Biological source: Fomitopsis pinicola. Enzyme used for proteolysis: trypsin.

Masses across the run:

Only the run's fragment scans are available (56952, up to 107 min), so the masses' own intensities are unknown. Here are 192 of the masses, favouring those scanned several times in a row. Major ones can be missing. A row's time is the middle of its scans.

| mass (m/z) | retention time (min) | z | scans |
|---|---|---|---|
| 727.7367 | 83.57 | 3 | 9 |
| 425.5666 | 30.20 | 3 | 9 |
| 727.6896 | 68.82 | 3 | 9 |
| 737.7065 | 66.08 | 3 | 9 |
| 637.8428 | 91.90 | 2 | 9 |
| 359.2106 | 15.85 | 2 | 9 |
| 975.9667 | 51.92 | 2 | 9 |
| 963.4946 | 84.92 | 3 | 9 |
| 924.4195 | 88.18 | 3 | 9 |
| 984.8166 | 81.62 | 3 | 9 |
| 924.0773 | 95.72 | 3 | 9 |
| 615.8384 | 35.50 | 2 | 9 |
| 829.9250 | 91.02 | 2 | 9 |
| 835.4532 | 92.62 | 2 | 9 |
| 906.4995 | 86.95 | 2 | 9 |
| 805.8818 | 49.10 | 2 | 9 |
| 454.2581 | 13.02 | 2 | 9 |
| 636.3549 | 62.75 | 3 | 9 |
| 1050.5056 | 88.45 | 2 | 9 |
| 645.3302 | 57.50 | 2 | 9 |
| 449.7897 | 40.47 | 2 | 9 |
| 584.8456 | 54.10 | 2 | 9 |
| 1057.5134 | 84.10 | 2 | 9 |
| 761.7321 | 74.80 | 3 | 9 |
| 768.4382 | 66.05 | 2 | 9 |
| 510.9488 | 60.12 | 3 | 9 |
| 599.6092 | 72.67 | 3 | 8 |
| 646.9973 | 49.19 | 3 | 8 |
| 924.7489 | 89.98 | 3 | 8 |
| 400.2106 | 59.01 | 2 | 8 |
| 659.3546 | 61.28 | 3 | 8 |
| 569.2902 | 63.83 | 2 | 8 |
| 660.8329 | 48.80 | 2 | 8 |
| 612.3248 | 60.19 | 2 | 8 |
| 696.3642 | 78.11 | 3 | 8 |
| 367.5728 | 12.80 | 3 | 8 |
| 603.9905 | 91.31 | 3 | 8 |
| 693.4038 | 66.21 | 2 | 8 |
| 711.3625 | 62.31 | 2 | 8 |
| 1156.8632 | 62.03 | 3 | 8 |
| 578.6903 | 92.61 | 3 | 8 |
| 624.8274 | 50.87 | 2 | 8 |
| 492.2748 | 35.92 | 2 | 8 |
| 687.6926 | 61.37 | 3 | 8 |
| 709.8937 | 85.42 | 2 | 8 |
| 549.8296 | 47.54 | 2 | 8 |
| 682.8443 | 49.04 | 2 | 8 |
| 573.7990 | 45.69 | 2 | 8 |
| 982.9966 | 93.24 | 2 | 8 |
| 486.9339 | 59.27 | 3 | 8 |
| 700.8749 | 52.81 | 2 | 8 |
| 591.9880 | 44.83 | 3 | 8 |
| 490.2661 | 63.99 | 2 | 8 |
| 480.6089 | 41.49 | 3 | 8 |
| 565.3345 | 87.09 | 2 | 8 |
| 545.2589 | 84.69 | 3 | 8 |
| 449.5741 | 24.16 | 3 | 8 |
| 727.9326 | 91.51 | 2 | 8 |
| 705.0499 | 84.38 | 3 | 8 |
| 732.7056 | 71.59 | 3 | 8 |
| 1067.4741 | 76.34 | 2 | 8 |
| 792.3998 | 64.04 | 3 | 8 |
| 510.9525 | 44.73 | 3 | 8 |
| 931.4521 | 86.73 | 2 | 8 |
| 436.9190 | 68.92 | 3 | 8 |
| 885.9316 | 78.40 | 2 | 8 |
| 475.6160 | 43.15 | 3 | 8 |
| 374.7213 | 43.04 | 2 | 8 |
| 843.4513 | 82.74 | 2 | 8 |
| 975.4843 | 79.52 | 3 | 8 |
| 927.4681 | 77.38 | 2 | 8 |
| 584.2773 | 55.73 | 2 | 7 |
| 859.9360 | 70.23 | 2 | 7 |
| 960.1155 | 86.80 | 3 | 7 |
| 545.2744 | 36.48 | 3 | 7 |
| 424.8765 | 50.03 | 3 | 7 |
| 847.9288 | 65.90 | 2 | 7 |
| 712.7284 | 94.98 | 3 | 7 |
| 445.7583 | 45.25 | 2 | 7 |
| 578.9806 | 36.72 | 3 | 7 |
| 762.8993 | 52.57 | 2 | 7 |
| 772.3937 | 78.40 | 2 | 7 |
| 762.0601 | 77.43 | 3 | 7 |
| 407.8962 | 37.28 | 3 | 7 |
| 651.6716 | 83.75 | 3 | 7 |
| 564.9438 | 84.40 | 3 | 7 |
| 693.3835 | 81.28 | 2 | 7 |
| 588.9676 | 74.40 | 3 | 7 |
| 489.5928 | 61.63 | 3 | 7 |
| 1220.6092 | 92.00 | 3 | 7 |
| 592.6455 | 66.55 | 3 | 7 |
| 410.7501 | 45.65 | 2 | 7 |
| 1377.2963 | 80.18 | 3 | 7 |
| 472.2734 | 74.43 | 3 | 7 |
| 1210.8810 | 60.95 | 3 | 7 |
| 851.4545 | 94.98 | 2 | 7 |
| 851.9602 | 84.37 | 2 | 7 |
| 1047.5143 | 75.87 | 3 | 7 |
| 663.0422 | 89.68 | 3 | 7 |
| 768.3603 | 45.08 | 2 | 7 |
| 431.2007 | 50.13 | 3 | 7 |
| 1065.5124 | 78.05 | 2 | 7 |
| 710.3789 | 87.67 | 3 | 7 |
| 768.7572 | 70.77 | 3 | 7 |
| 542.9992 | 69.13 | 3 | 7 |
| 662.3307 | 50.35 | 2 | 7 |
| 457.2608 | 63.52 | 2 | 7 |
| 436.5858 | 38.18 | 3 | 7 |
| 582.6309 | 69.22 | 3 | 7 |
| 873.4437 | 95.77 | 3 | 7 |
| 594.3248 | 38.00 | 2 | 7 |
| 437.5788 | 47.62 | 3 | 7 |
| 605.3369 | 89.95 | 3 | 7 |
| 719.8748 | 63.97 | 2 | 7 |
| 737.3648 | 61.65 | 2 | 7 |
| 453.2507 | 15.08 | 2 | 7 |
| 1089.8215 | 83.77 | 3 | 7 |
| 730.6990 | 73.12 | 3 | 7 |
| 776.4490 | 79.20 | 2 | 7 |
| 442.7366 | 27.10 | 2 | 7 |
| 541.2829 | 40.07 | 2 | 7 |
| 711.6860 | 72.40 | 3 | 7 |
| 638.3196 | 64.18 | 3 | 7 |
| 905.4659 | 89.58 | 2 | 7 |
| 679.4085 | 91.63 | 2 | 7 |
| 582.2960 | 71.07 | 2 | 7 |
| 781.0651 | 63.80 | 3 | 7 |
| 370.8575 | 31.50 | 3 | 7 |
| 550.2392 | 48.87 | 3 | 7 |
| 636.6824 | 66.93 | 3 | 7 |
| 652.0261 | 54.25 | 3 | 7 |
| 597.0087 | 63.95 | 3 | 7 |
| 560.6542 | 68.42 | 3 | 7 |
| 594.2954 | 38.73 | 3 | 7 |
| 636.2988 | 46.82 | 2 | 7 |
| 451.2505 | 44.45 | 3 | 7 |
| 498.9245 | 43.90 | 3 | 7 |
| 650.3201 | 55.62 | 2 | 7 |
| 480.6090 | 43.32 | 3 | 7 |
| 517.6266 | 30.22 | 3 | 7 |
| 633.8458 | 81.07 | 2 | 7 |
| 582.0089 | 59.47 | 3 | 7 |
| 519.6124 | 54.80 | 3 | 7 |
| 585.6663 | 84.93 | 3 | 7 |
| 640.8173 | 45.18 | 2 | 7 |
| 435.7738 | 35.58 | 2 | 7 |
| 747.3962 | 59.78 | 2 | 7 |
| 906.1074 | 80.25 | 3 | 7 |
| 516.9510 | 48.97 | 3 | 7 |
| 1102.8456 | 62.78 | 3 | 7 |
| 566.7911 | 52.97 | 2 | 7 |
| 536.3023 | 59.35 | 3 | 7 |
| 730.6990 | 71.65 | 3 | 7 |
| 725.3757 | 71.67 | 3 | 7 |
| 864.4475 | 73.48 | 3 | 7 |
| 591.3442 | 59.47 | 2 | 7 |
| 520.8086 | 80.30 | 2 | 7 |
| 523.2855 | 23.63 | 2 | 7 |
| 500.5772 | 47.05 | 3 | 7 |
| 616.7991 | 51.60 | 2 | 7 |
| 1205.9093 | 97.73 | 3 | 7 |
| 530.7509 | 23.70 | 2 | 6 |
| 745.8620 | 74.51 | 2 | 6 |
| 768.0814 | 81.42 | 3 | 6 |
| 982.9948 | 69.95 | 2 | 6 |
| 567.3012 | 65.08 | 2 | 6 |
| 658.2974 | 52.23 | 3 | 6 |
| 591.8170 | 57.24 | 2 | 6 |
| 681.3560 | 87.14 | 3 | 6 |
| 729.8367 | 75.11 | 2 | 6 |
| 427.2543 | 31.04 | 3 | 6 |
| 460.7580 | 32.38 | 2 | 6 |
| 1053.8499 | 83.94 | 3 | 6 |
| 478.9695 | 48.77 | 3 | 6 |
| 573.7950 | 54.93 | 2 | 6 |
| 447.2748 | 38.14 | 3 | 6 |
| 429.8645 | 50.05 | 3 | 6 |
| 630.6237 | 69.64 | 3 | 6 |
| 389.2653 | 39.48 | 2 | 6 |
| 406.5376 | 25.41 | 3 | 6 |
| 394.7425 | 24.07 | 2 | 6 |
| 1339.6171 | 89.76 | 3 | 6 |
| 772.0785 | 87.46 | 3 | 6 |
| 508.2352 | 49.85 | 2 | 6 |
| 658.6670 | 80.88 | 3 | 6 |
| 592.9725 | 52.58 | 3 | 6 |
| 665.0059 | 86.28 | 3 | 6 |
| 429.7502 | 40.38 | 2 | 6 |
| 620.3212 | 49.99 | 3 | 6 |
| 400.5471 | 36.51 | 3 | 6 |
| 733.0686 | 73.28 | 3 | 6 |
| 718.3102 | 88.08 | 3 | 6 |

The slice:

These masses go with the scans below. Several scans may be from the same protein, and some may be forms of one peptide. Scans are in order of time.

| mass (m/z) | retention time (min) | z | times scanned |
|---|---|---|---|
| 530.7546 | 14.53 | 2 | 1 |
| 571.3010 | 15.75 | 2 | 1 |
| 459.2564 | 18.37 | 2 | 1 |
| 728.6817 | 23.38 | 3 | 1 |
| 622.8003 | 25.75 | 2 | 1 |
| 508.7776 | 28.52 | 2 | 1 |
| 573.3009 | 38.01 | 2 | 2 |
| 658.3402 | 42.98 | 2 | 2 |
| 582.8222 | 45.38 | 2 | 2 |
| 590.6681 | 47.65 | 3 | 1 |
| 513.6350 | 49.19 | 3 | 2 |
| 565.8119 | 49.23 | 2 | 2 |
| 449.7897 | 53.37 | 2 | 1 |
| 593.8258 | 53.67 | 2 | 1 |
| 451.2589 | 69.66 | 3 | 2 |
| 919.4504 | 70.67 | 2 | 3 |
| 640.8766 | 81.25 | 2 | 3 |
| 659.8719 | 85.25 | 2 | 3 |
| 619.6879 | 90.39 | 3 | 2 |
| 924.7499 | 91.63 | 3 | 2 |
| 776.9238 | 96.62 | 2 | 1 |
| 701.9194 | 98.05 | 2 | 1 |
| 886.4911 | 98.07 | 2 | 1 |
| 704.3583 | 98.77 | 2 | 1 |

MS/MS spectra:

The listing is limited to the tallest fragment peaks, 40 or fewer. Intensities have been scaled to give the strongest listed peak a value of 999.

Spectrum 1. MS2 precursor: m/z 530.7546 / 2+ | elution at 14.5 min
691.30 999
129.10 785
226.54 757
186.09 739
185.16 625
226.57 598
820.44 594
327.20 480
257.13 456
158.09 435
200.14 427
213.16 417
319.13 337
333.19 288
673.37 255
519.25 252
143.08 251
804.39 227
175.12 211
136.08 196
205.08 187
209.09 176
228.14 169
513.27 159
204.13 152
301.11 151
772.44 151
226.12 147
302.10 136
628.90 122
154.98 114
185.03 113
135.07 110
Peak assignments:
143.08	b2
158.09	y1-NH3
175.12	y1
257.13	b3
302.10	DAD internal
333.19	y3
519.25	y5
691.30	y7
804.39	y8
Best hit: AANIGDADSAR
Estimated confidence: 0.99
Other possibilities: none close

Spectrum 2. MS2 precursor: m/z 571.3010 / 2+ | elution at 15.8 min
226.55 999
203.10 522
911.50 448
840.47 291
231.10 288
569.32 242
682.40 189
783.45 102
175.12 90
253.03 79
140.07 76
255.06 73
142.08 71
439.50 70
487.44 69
Peak assignments:
175.12	y1
203.10	a2
231.10	b2
569.32	y5
682.40	y6
783.45	y7
840.47	y8
911.50	y9
Best hit: TEAGTITGHVR
Estimated confidence: 0.99
Other possibilities: none close

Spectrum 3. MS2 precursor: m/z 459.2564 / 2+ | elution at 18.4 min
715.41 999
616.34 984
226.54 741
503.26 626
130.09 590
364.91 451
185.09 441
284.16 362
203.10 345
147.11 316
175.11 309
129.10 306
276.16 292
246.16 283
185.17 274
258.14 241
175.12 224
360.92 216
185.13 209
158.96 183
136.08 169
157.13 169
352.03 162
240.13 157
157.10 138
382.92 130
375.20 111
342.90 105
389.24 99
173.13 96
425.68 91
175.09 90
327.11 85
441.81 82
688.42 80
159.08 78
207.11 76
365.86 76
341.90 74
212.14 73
Peak assignments:
175.11	a2
175.12	y1
185.09	b2-H2O
203.10	b2
246.16	y2
284.16	b3-H2O
375.20	y3
503.26	y4
616.34	y5
715.41	y6
Best hit: TTVIQEAR
Estimated confidence: 0.99
Other possibilities: none close

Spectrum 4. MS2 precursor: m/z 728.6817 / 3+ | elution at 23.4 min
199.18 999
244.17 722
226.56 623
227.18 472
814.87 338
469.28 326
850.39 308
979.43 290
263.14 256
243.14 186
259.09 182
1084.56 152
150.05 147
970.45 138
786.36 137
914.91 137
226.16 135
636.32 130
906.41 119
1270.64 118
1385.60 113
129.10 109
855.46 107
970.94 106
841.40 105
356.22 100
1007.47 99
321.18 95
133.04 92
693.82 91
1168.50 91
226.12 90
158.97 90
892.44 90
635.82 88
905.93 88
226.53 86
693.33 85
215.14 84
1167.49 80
Peak assignments:
129.10	y1-H2O
199.18	a2
215.14	LE-CO internal
226.12	PQ internal
226.16	y2-H2O
227.18	b2
243.14	LE internal
244.17	y2
259.09	EE internal
356.22	b3
469.28	y4
635.82	y11++
636.32	y11++ M+1
693.33	y12++
786.36	y14++
814.87	y15++
850.39	y16++
855.46	y7
906.41	y17-NH3++
914.91	y17++
970.94	b18++
979.43	y18++
1084.56	y9
Best hit: LLEEAGGEDGETQKEEPQPK
Estimated confidence: 0.99
Other possibilities: none close

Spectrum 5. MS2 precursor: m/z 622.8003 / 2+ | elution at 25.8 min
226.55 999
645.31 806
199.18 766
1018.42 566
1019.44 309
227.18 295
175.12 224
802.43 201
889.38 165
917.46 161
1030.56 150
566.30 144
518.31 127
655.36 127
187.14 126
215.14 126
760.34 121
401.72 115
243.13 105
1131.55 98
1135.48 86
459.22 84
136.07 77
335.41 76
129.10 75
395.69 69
Peak assignments:
175.12	y1
199.18	a2
215.14	IE-CO internal
227.18	b2
243.13	IE internal
645.31	y5
760.34	y6
889.38	y7
1018.42	y8
Best hit: IIEEDPNMQR
Estimated confidence: 0.99
Other possibilities: none close

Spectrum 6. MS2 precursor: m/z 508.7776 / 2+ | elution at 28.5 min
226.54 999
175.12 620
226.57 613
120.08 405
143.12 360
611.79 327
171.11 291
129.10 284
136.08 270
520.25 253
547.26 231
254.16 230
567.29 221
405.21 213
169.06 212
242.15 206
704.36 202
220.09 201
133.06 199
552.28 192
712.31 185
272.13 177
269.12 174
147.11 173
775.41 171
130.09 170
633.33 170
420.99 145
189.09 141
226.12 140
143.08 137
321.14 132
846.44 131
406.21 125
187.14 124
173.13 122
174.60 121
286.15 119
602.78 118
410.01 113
Peak assignments:
143.12	a2
171.11	b2
175.12	y1
242.15	b3
406.21	y4
520.25	y5
633.33	y6
775.41	y8
846.44	y9
Best hit: GLAAALNSSGR
Estimated confidence: 0.99
Other possibilities: none close

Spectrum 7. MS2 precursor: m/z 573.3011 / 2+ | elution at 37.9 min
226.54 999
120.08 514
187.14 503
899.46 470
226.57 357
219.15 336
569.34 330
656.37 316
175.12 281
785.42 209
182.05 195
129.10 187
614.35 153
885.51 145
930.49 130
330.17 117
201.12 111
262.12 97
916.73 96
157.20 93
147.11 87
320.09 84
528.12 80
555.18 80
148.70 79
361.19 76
Peak assignments:
120.08	imm F
175.12	y1
201.12	IS internal
219.15	a2
262.12	FN internal
361.19	b3
569.34	y5
656.37	y6
785.42	y7
899.46	y8
Best hit: VFNESPISPR
Estimated confidence: 0.99
Other possibilities: none close

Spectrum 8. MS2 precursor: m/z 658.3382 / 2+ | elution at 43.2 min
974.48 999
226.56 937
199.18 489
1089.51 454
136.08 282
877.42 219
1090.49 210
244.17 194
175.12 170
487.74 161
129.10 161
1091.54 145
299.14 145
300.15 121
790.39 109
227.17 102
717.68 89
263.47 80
Peak assignments:
175.12	y1
199.18	a2
227.17	b2
487.74	y9++
790.39	y7
877.42	y8
974.48	y9
1089.51	y10
Best hit: IIDPSMAQGVER
Estimated confidence: 0.90
Other possibilities: none close

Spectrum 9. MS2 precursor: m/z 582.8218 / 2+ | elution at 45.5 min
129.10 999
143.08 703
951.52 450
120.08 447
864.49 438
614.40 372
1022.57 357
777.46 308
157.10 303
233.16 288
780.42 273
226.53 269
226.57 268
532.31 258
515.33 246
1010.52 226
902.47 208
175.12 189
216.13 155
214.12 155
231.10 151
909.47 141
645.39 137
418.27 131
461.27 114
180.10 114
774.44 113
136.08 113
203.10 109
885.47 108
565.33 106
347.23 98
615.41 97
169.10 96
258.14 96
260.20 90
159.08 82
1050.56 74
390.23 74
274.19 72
Peak assignments:
136.08	imm Y
143.08	b2
175.12	y1
214.12	b3
274.19	y2
515.33	y4
614.40	y5
777.46	y6
864.49	y7
951.52	y8
1022.57	y9
Best hit: AAASSYVQLVR
Estimated confidence: 0.99
Other possibilities: none close
Apparently also in the isolation window: IFQEIAASGVK (2+, m/z 581.83): y4 390.23, y5 461.27, y6 532.31, y7 645.39, y8 774.44

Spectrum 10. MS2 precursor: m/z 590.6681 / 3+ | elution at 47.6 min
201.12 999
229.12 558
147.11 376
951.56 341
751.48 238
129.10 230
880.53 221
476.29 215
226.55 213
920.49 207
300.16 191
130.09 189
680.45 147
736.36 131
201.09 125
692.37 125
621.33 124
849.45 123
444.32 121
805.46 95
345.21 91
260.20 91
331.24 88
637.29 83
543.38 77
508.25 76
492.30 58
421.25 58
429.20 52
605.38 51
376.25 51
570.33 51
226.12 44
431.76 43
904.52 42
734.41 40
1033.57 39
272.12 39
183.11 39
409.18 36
Peak assignments:
129.10	y1-H2O
130.09	y1-NH3
147.11	y1
345.21	y3
570.33	y5
849.45	y8-NH3
904.52	b9
Best hit: ILHLLGAEGPQAPQPTK
Estimated confidence: 0.90
Other possibilities: none close
Apparently also in the isolation window: DLAEAHVLAIK (2+, m/z 590.34): b2 229.12, y2 260.20, b3 300.16, y3 331.24, b4 429.20, y4 444.32, y5 543.38, b6 637.29, y6 680.45, b7 736.36, y7 751.48, y8 880.53, b9 920.49, y9 951.56, b10 1033.57

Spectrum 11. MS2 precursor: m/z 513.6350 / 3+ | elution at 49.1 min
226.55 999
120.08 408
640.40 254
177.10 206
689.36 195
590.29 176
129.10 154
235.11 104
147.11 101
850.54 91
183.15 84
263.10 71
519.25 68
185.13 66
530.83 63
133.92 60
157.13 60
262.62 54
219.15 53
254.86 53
Peak assignments:
519.25	y4
590.29	y5
640.40	b6
689.36	y6
850.54	b8
Best hit: KVLGEIPIVASEQR
Estimated confidence: 0.90
Other possibilities: none close

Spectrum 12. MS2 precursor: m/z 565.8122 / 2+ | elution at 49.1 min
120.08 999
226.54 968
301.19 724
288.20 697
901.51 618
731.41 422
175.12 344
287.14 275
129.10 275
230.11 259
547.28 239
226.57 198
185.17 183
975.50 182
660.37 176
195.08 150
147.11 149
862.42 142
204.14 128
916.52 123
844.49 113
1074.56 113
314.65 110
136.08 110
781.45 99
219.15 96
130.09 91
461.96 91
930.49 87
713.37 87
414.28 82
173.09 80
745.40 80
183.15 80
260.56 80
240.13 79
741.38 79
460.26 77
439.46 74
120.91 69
Peak assignments:
175.12	y1
230.11	b2
287.14	b3
547.28	y5
660.37	y6
731.41	y7
844.49	y8
901.51	y9
Best hit: TQGIALSLGDR
Estimated confidence: 0.99
Other possibilities: none close

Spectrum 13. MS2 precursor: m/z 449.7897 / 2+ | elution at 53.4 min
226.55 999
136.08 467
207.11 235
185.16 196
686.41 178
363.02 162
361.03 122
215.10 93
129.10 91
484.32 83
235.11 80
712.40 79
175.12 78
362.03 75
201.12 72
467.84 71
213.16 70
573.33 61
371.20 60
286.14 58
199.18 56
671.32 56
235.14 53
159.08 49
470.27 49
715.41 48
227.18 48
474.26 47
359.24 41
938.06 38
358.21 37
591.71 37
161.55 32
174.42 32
Peak assignments:
175.12	y1
185.16	a2
213.16	b2
359.24	y3
474.26	y4
573.33	y5
686.41	y6
Best hit: VIIVDAIR
Estimated confidence: 0.99
Other possibilities: none close

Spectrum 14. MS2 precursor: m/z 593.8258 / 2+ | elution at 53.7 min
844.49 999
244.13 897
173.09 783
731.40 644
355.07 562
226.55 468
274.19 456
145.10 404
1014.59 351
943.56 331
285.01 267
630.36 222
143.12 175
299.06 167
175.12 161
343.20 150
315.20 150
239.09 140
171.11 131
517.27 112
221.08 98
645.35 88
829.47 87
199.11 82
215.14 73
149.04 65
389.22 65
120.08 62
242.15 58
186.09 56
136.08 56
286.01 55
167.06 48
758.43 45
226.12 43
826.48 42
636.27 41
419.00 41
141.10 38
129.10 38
Peak assignments:
145.10	a2
173.09	b2
175.12	y1
645.35	y5
758.43	y6
829.47	y7
Best hit: ATGQAIDLLER
Estimated confidence: 0.99
Other possibilities: none close
Apparently also in the isolation window: TAAVLTLQDVR (2+, m/z 593.84): b3 244.13, y2 274.19, b4 343.20, y3 389.22, y4 517.27, y5 630.36, y6 731.40, y7 844.49, y8 943.56, y9 1014.59

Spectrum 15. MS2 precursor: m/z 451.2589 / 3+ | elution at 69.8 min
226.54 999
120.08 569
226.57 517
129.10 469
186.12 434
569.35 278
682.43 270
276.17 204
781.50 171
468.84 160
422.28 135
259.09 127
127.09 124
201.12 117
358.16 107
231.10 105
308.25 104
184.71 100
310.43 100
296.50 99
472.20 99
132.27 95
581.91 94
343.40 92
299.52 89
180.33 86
Peak assignments:
120.08	imm F
129.10	y1-H2O
186.12	a2
358.16	VEE internal
422.28	y3
472.20	b4
569.35	y4
682.43	y5
781.50	y6
Best hit: NVEEVVLFFKK
Estimated confidence: 0.99
Other possibilities: none close

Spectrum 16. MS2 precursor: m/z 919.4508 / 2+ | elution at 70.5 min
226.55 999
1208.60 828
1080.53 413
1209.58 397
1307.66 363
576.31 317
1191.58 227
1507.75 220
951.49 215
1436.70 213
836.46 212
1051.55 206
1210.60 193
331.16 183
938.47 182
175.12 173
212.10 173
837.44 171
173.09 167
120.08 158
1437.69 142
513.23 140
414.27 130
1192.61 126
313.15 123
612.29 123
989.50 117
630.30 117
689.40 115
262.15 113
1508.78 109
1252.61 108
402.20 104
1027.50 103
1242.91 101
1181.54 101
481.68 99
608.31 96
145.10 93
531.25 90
Peak assignments:
120.08	imm F
145.10	a2
173.09	b2
175.12	y1
212.10	b3-H2O
262.15	y2
313.15	b4-H2O
331.16	b4
402.20	b5
513.23	b6-H2O
531.25	b6
576.31	y5
612.29	b7-H2O
630.30	b7
689.40	y6
836.46	y7
951.49	y8
1080.53	y9
1191.58	y10-NH3
1208.60	y10
1307.66	y11
1436.70	y12
1507.75	y13
Best hit: ATGTAEVQEDFISNLSR
Estimated confidence: 0.99
Other possibilities: none close

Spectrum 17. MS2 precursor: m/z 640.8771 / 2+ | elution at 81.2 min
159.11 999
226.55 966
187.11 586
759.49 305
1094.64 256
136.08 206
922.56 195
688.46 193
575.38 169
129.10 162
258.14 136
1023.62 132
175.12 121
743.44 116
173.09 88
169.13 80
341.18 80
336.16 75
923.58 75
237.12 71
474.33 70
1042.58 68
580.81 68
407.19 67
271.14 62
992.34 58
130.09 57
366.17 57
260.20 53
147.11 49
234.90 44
Peak assignments:
129.10	y1-H2O
130.09	y1-NH3
136.08	imm Y
147.11	y1
159.11	a2
173.09	AT internal
187.11	b2
258.14	b3
260.20	y2
336.16	ATY internal
341.18	b4-H2O
407.19	ATYA internal
474.33	y4
575.38	y5
688.46	y6
759.49	y7
922.56	y8
1023.62	y9
1094.64	y10
Best hit: SVATYAITTLLK
Estimated confidence: 0.99
Other possibilities: none close

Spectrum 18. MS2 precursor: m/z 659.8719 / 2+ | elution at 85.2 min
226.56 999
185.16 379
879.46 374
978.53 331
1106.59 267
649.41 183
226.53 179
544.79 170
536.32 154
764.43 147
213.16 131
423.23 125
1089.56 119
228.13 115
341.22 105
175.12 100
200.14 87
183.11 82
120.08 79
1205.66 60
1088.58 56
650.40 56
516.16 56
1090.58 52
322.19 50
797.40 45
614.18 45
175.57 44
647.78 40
Peak assignments:
120.08	imm F
175.12	y1
185.16	a2
200.14	VQ-CO internal
213.16	b2
228.13	VQ internal
322.19	y2
341.22	b3
423.23	y3
536.32	y4
544.79	y9-H2O++
649.41	y5
764.43	y6
879.46	y7
978.53	y8
1088.58	y9-H2O
1089.56	y9-NH3
1106.59	y9
1205.66	y10
Best hit: IVQVDDLLTFR
Estimated confidence: 0.99
Other possibilities: none close

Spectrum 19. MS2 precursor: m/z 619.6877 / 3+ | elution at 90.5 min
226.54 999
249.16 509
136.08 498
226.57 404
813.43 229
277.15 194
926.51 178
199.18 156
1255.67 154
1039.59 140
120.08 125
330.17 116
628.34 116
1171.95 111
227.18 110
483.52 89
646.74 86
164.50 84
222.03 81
Peak assignments:
136.08	imm Y
199.18	II-CO internal
227.18	II internal
249.16	a2
277.15	b2
330.17	SEL internal
628.34	y6
813.43	y8
926.51	y9
1039.59	y10
1255.67	y12
Best hit: YIILVSELLNASSHAVK
Estimated confidence: 0.90
Other possibilities: none close

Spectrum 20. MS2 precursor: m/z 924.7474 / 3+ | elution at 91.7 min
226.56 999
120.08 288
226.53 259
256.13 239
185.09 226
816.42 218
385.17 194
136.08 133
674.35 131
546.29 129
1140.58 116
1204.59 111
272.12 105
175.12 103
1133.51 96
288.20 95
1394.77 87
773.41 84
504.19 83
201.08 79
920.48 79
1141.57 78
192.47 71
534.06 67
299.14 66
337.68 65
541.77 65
Peak assignments:
120.08	imm F
136.08	imm Y
175.12	y1
185.09	b2
256.13	b3
272.12	AAE internal
288.20	y2
385.17	b4
816.42	y7
Best hit: [+42.0106]-AAAEAPC[+57.0215]YTVVFDDSSETPSTQDLR
Estimated confidence: 0.90
Other possibilities: none close

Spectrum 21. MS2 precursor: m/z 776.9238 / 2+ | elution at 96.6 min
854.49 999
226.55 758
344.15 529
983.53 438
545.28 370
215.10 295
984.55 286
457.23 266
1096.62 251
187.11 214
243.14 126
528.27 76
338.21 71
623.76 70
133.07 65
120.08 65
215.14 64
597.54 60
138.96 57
Peak assignments:
187.11	a2
215.10	b2
215.14	EL-CO internal
243.14	EL internal
344.15	b3
457.23	b4
545.28	y4
854.49	y7
983.53	y8
1096.62	y9
Best hit: DVELLEPLVPLC[+57.0215]R
Estimated confidence: 0.99
Other possibilities: none close

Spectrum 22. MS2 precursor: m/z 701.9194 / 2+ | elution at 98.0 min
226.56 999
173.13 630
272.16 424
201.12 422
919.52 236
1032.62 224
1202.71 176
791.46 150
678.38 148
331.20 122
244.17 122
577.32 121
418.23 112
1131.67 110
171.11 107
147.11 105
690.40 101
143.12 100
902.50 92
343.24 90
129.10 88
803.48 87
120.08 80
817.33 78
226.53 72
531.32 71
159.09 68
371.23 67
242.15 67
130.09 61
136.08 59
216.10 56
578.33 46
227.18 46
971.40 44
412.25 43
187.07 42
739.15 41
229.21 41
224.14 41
Peak assignments:
120.08	imm F
129.10	y1-H2O
130.09	y1-NH3
143.12	AV-CO internal
147.11	y1
171.11	AV internal
173.13	a2
201.12	b2
242.15	LQ internal
244.17	y2
272.16	b3
331.20	y3
343.24	a4
371.23	b4
418.23	y4
531.32	y5
678.38	y6
791.46	y7
902.50	y8-NH3
919.52	y8
1032.62	y9
1131.67	y10
1202.71	y11
Best hit: SIAVLQLFLSSPK
Estimated confidence: 0.99
Other possibilities: none close
Apparently also in the isolation window: WLDQC[+57.0215]NPGLSQLISETLK (3+, m/z 701.36): y5 577.32, y6 690.40, y7 803.48, b6 817.33, b8 971.40

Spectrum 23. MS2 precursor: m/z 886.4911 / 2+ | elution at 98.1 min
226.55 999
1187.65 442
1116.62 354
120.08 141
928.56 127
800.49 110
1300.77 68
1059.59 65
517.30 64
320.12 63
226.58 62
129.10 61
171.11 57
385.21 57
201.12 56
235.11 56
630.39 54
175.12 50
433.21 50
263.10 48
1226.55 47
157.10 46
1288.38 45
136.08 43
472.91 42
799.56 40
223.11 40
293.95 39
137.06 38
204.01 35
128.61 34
Peak assignments:
129.10	GV-CO internal
157.10	GV internal
171.11	b2
175.12	y1
201.12	SI internal
385.21	b4
517.30	y4
630.39	y5
800.49	y7
928.56	y8
1059.59	y9
1116.62	y10
1187.65	y11
Best hit: LGVDSIAGMQGLLTQLR
Estimated confidence: 0.99
Other possibilities: none close

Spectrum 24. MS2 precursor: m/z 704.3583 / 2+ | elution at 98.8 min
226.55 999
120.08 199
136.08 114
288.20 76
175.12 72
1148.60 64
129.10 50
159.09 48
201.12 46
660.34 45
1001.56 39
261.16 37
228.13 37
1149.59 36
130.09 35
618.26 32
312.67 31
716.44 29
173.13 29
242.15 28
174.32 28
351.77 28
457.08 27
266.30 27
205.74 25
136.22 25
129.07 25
Peak assignments:
120.08	imm F
159.09	imm W
175.12	y1
288.20	y2
618.26	b5-NH3
660.34	y5
1001.56	y8
1148.60	y9
Best hit: QMFDLLEGWLR
Estimated confidence: 0.99
Other possibilities: none close

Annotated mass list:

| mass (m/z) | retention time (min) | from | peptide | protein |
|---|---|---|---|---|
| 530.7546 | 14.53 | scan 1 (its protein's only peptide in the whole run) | AANIGDADSAR | Chromatin-remodeling ATPase INO80 (S8EJ08) (rests on one peptide) |
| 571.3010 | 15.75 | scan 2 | TEAGTITGHVR | Coatomer subunit beta (S8FZ77) |
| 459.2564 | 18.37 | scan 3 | TTVIQEAR | Coatomer subunit gamma (S8EGN7) |
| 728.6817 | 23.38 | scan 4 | LLEEAGGEDGETQKEEPQPK | Coatomer subunit beta (S8FZ77) |
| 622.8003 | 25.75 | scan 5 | IIEEDPNMQR | Coatomer subunit gamma (S8EGN7) |
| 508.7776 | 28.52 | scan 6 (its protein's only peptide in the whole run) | GLAAALNSSGR | L-2-hydroxyglutarate dehydrogenase, mitochondrial (S8FN86) (rests on one peptide) |
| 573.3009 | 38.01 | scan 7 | VFNESPISPR | Coatomer subunit gamma (S8EGN7) |
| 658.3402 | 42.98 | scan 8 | IIDPSMAQGVER | Coatomer subunit gamma (S8EGN7) |
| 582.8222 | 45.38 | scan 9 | AAASSYVQLVR | Coatomer subunit beta (S8FZ77) |
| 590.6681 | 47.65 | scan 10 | ILHLLGAEGPQAPQPTK | Coatomer subunit gamma (S8EGN7) |
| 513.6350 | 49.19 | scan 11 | KVLGEIPIVASEQR | Coatomer subunit beta (S8FZ77) |
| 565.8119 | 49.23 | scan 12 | TQGIALSLGDR | Coatomer subunit beta (S8FZ77) |
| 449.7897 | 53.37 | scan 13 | VIIVDAIR | Coatomer subunit gamma (S8EGN7) |
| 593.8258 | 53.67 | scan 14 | ATGQAIDLLER | cyclin-dependent kinase (S8FDI1) |
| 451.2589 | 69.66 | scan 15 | NVEEVVLFFKK | Coatomer subunit beta (S8FZ77) |
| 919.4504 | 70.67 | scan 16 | ATGTAEVQEDFISNLSR | Coatomer subunit beta (S8FZ77) |
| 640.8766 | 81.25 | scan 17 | SVATYAITTLLK | Coatomer subunit gamma (S8EGN7) |
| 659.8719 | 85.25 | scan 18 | IVQVDDLLTFR | Coatomer subunit beta (S8FZ77) |
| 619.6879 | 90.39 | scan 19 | YIILVSELLNASSHAVK | Coatomer subunit beta (S8FZ77) |
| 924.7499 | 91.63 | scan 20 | [+42.0106]-AAAEAPC[+57.0215]YTVVFDDSSETPSTQDLR | Coatomer subunit beta (S8FZ77) |
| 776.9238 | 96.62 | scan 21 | DVELLEPLVPLC[+57.0215]R | Coatomer subunit beta (S8FZ77) |
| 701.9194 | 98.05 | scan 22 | SIAVLQLFLSSPK | Coatomer subunit gamma (S8EGN7) |
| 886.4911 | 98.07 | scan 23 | LGVDSIAGMQGLLTQLR | Defective in cullin neddylation protein (S8E141) |
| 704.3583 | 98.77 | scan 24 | QMFDLLEGWLR | Coatomer subunit gamma (S8EGN7) |

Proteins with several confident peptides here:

- Scans 2, 4, 9, 11, 12, 15, 16, 18, 19, 20 and 21: 11 peptides of Coatomer subunit beta (FOMPIDRAFT_1159068, S8FZ77, Fomitopsis schrenkii). These scans cover residues 2-26, 129-141, 245-261, 280-290, 350-360, 478-511, 674-684, 704-720, 917-927 and 932-942 of its 954 residues.
- Scans 3, 5, 7, 8, 10, 13, 17, 22 and 24: 9 peptides of Coatomer subunit gamma (FOMPIDRAFT_1115899, S8EGN7, Fomitopsis schrenkii). These scans cover residues 20-37, 127-138, 275-295, 323-335, 374-385, 412-419 and 490-506 of its 925 residues.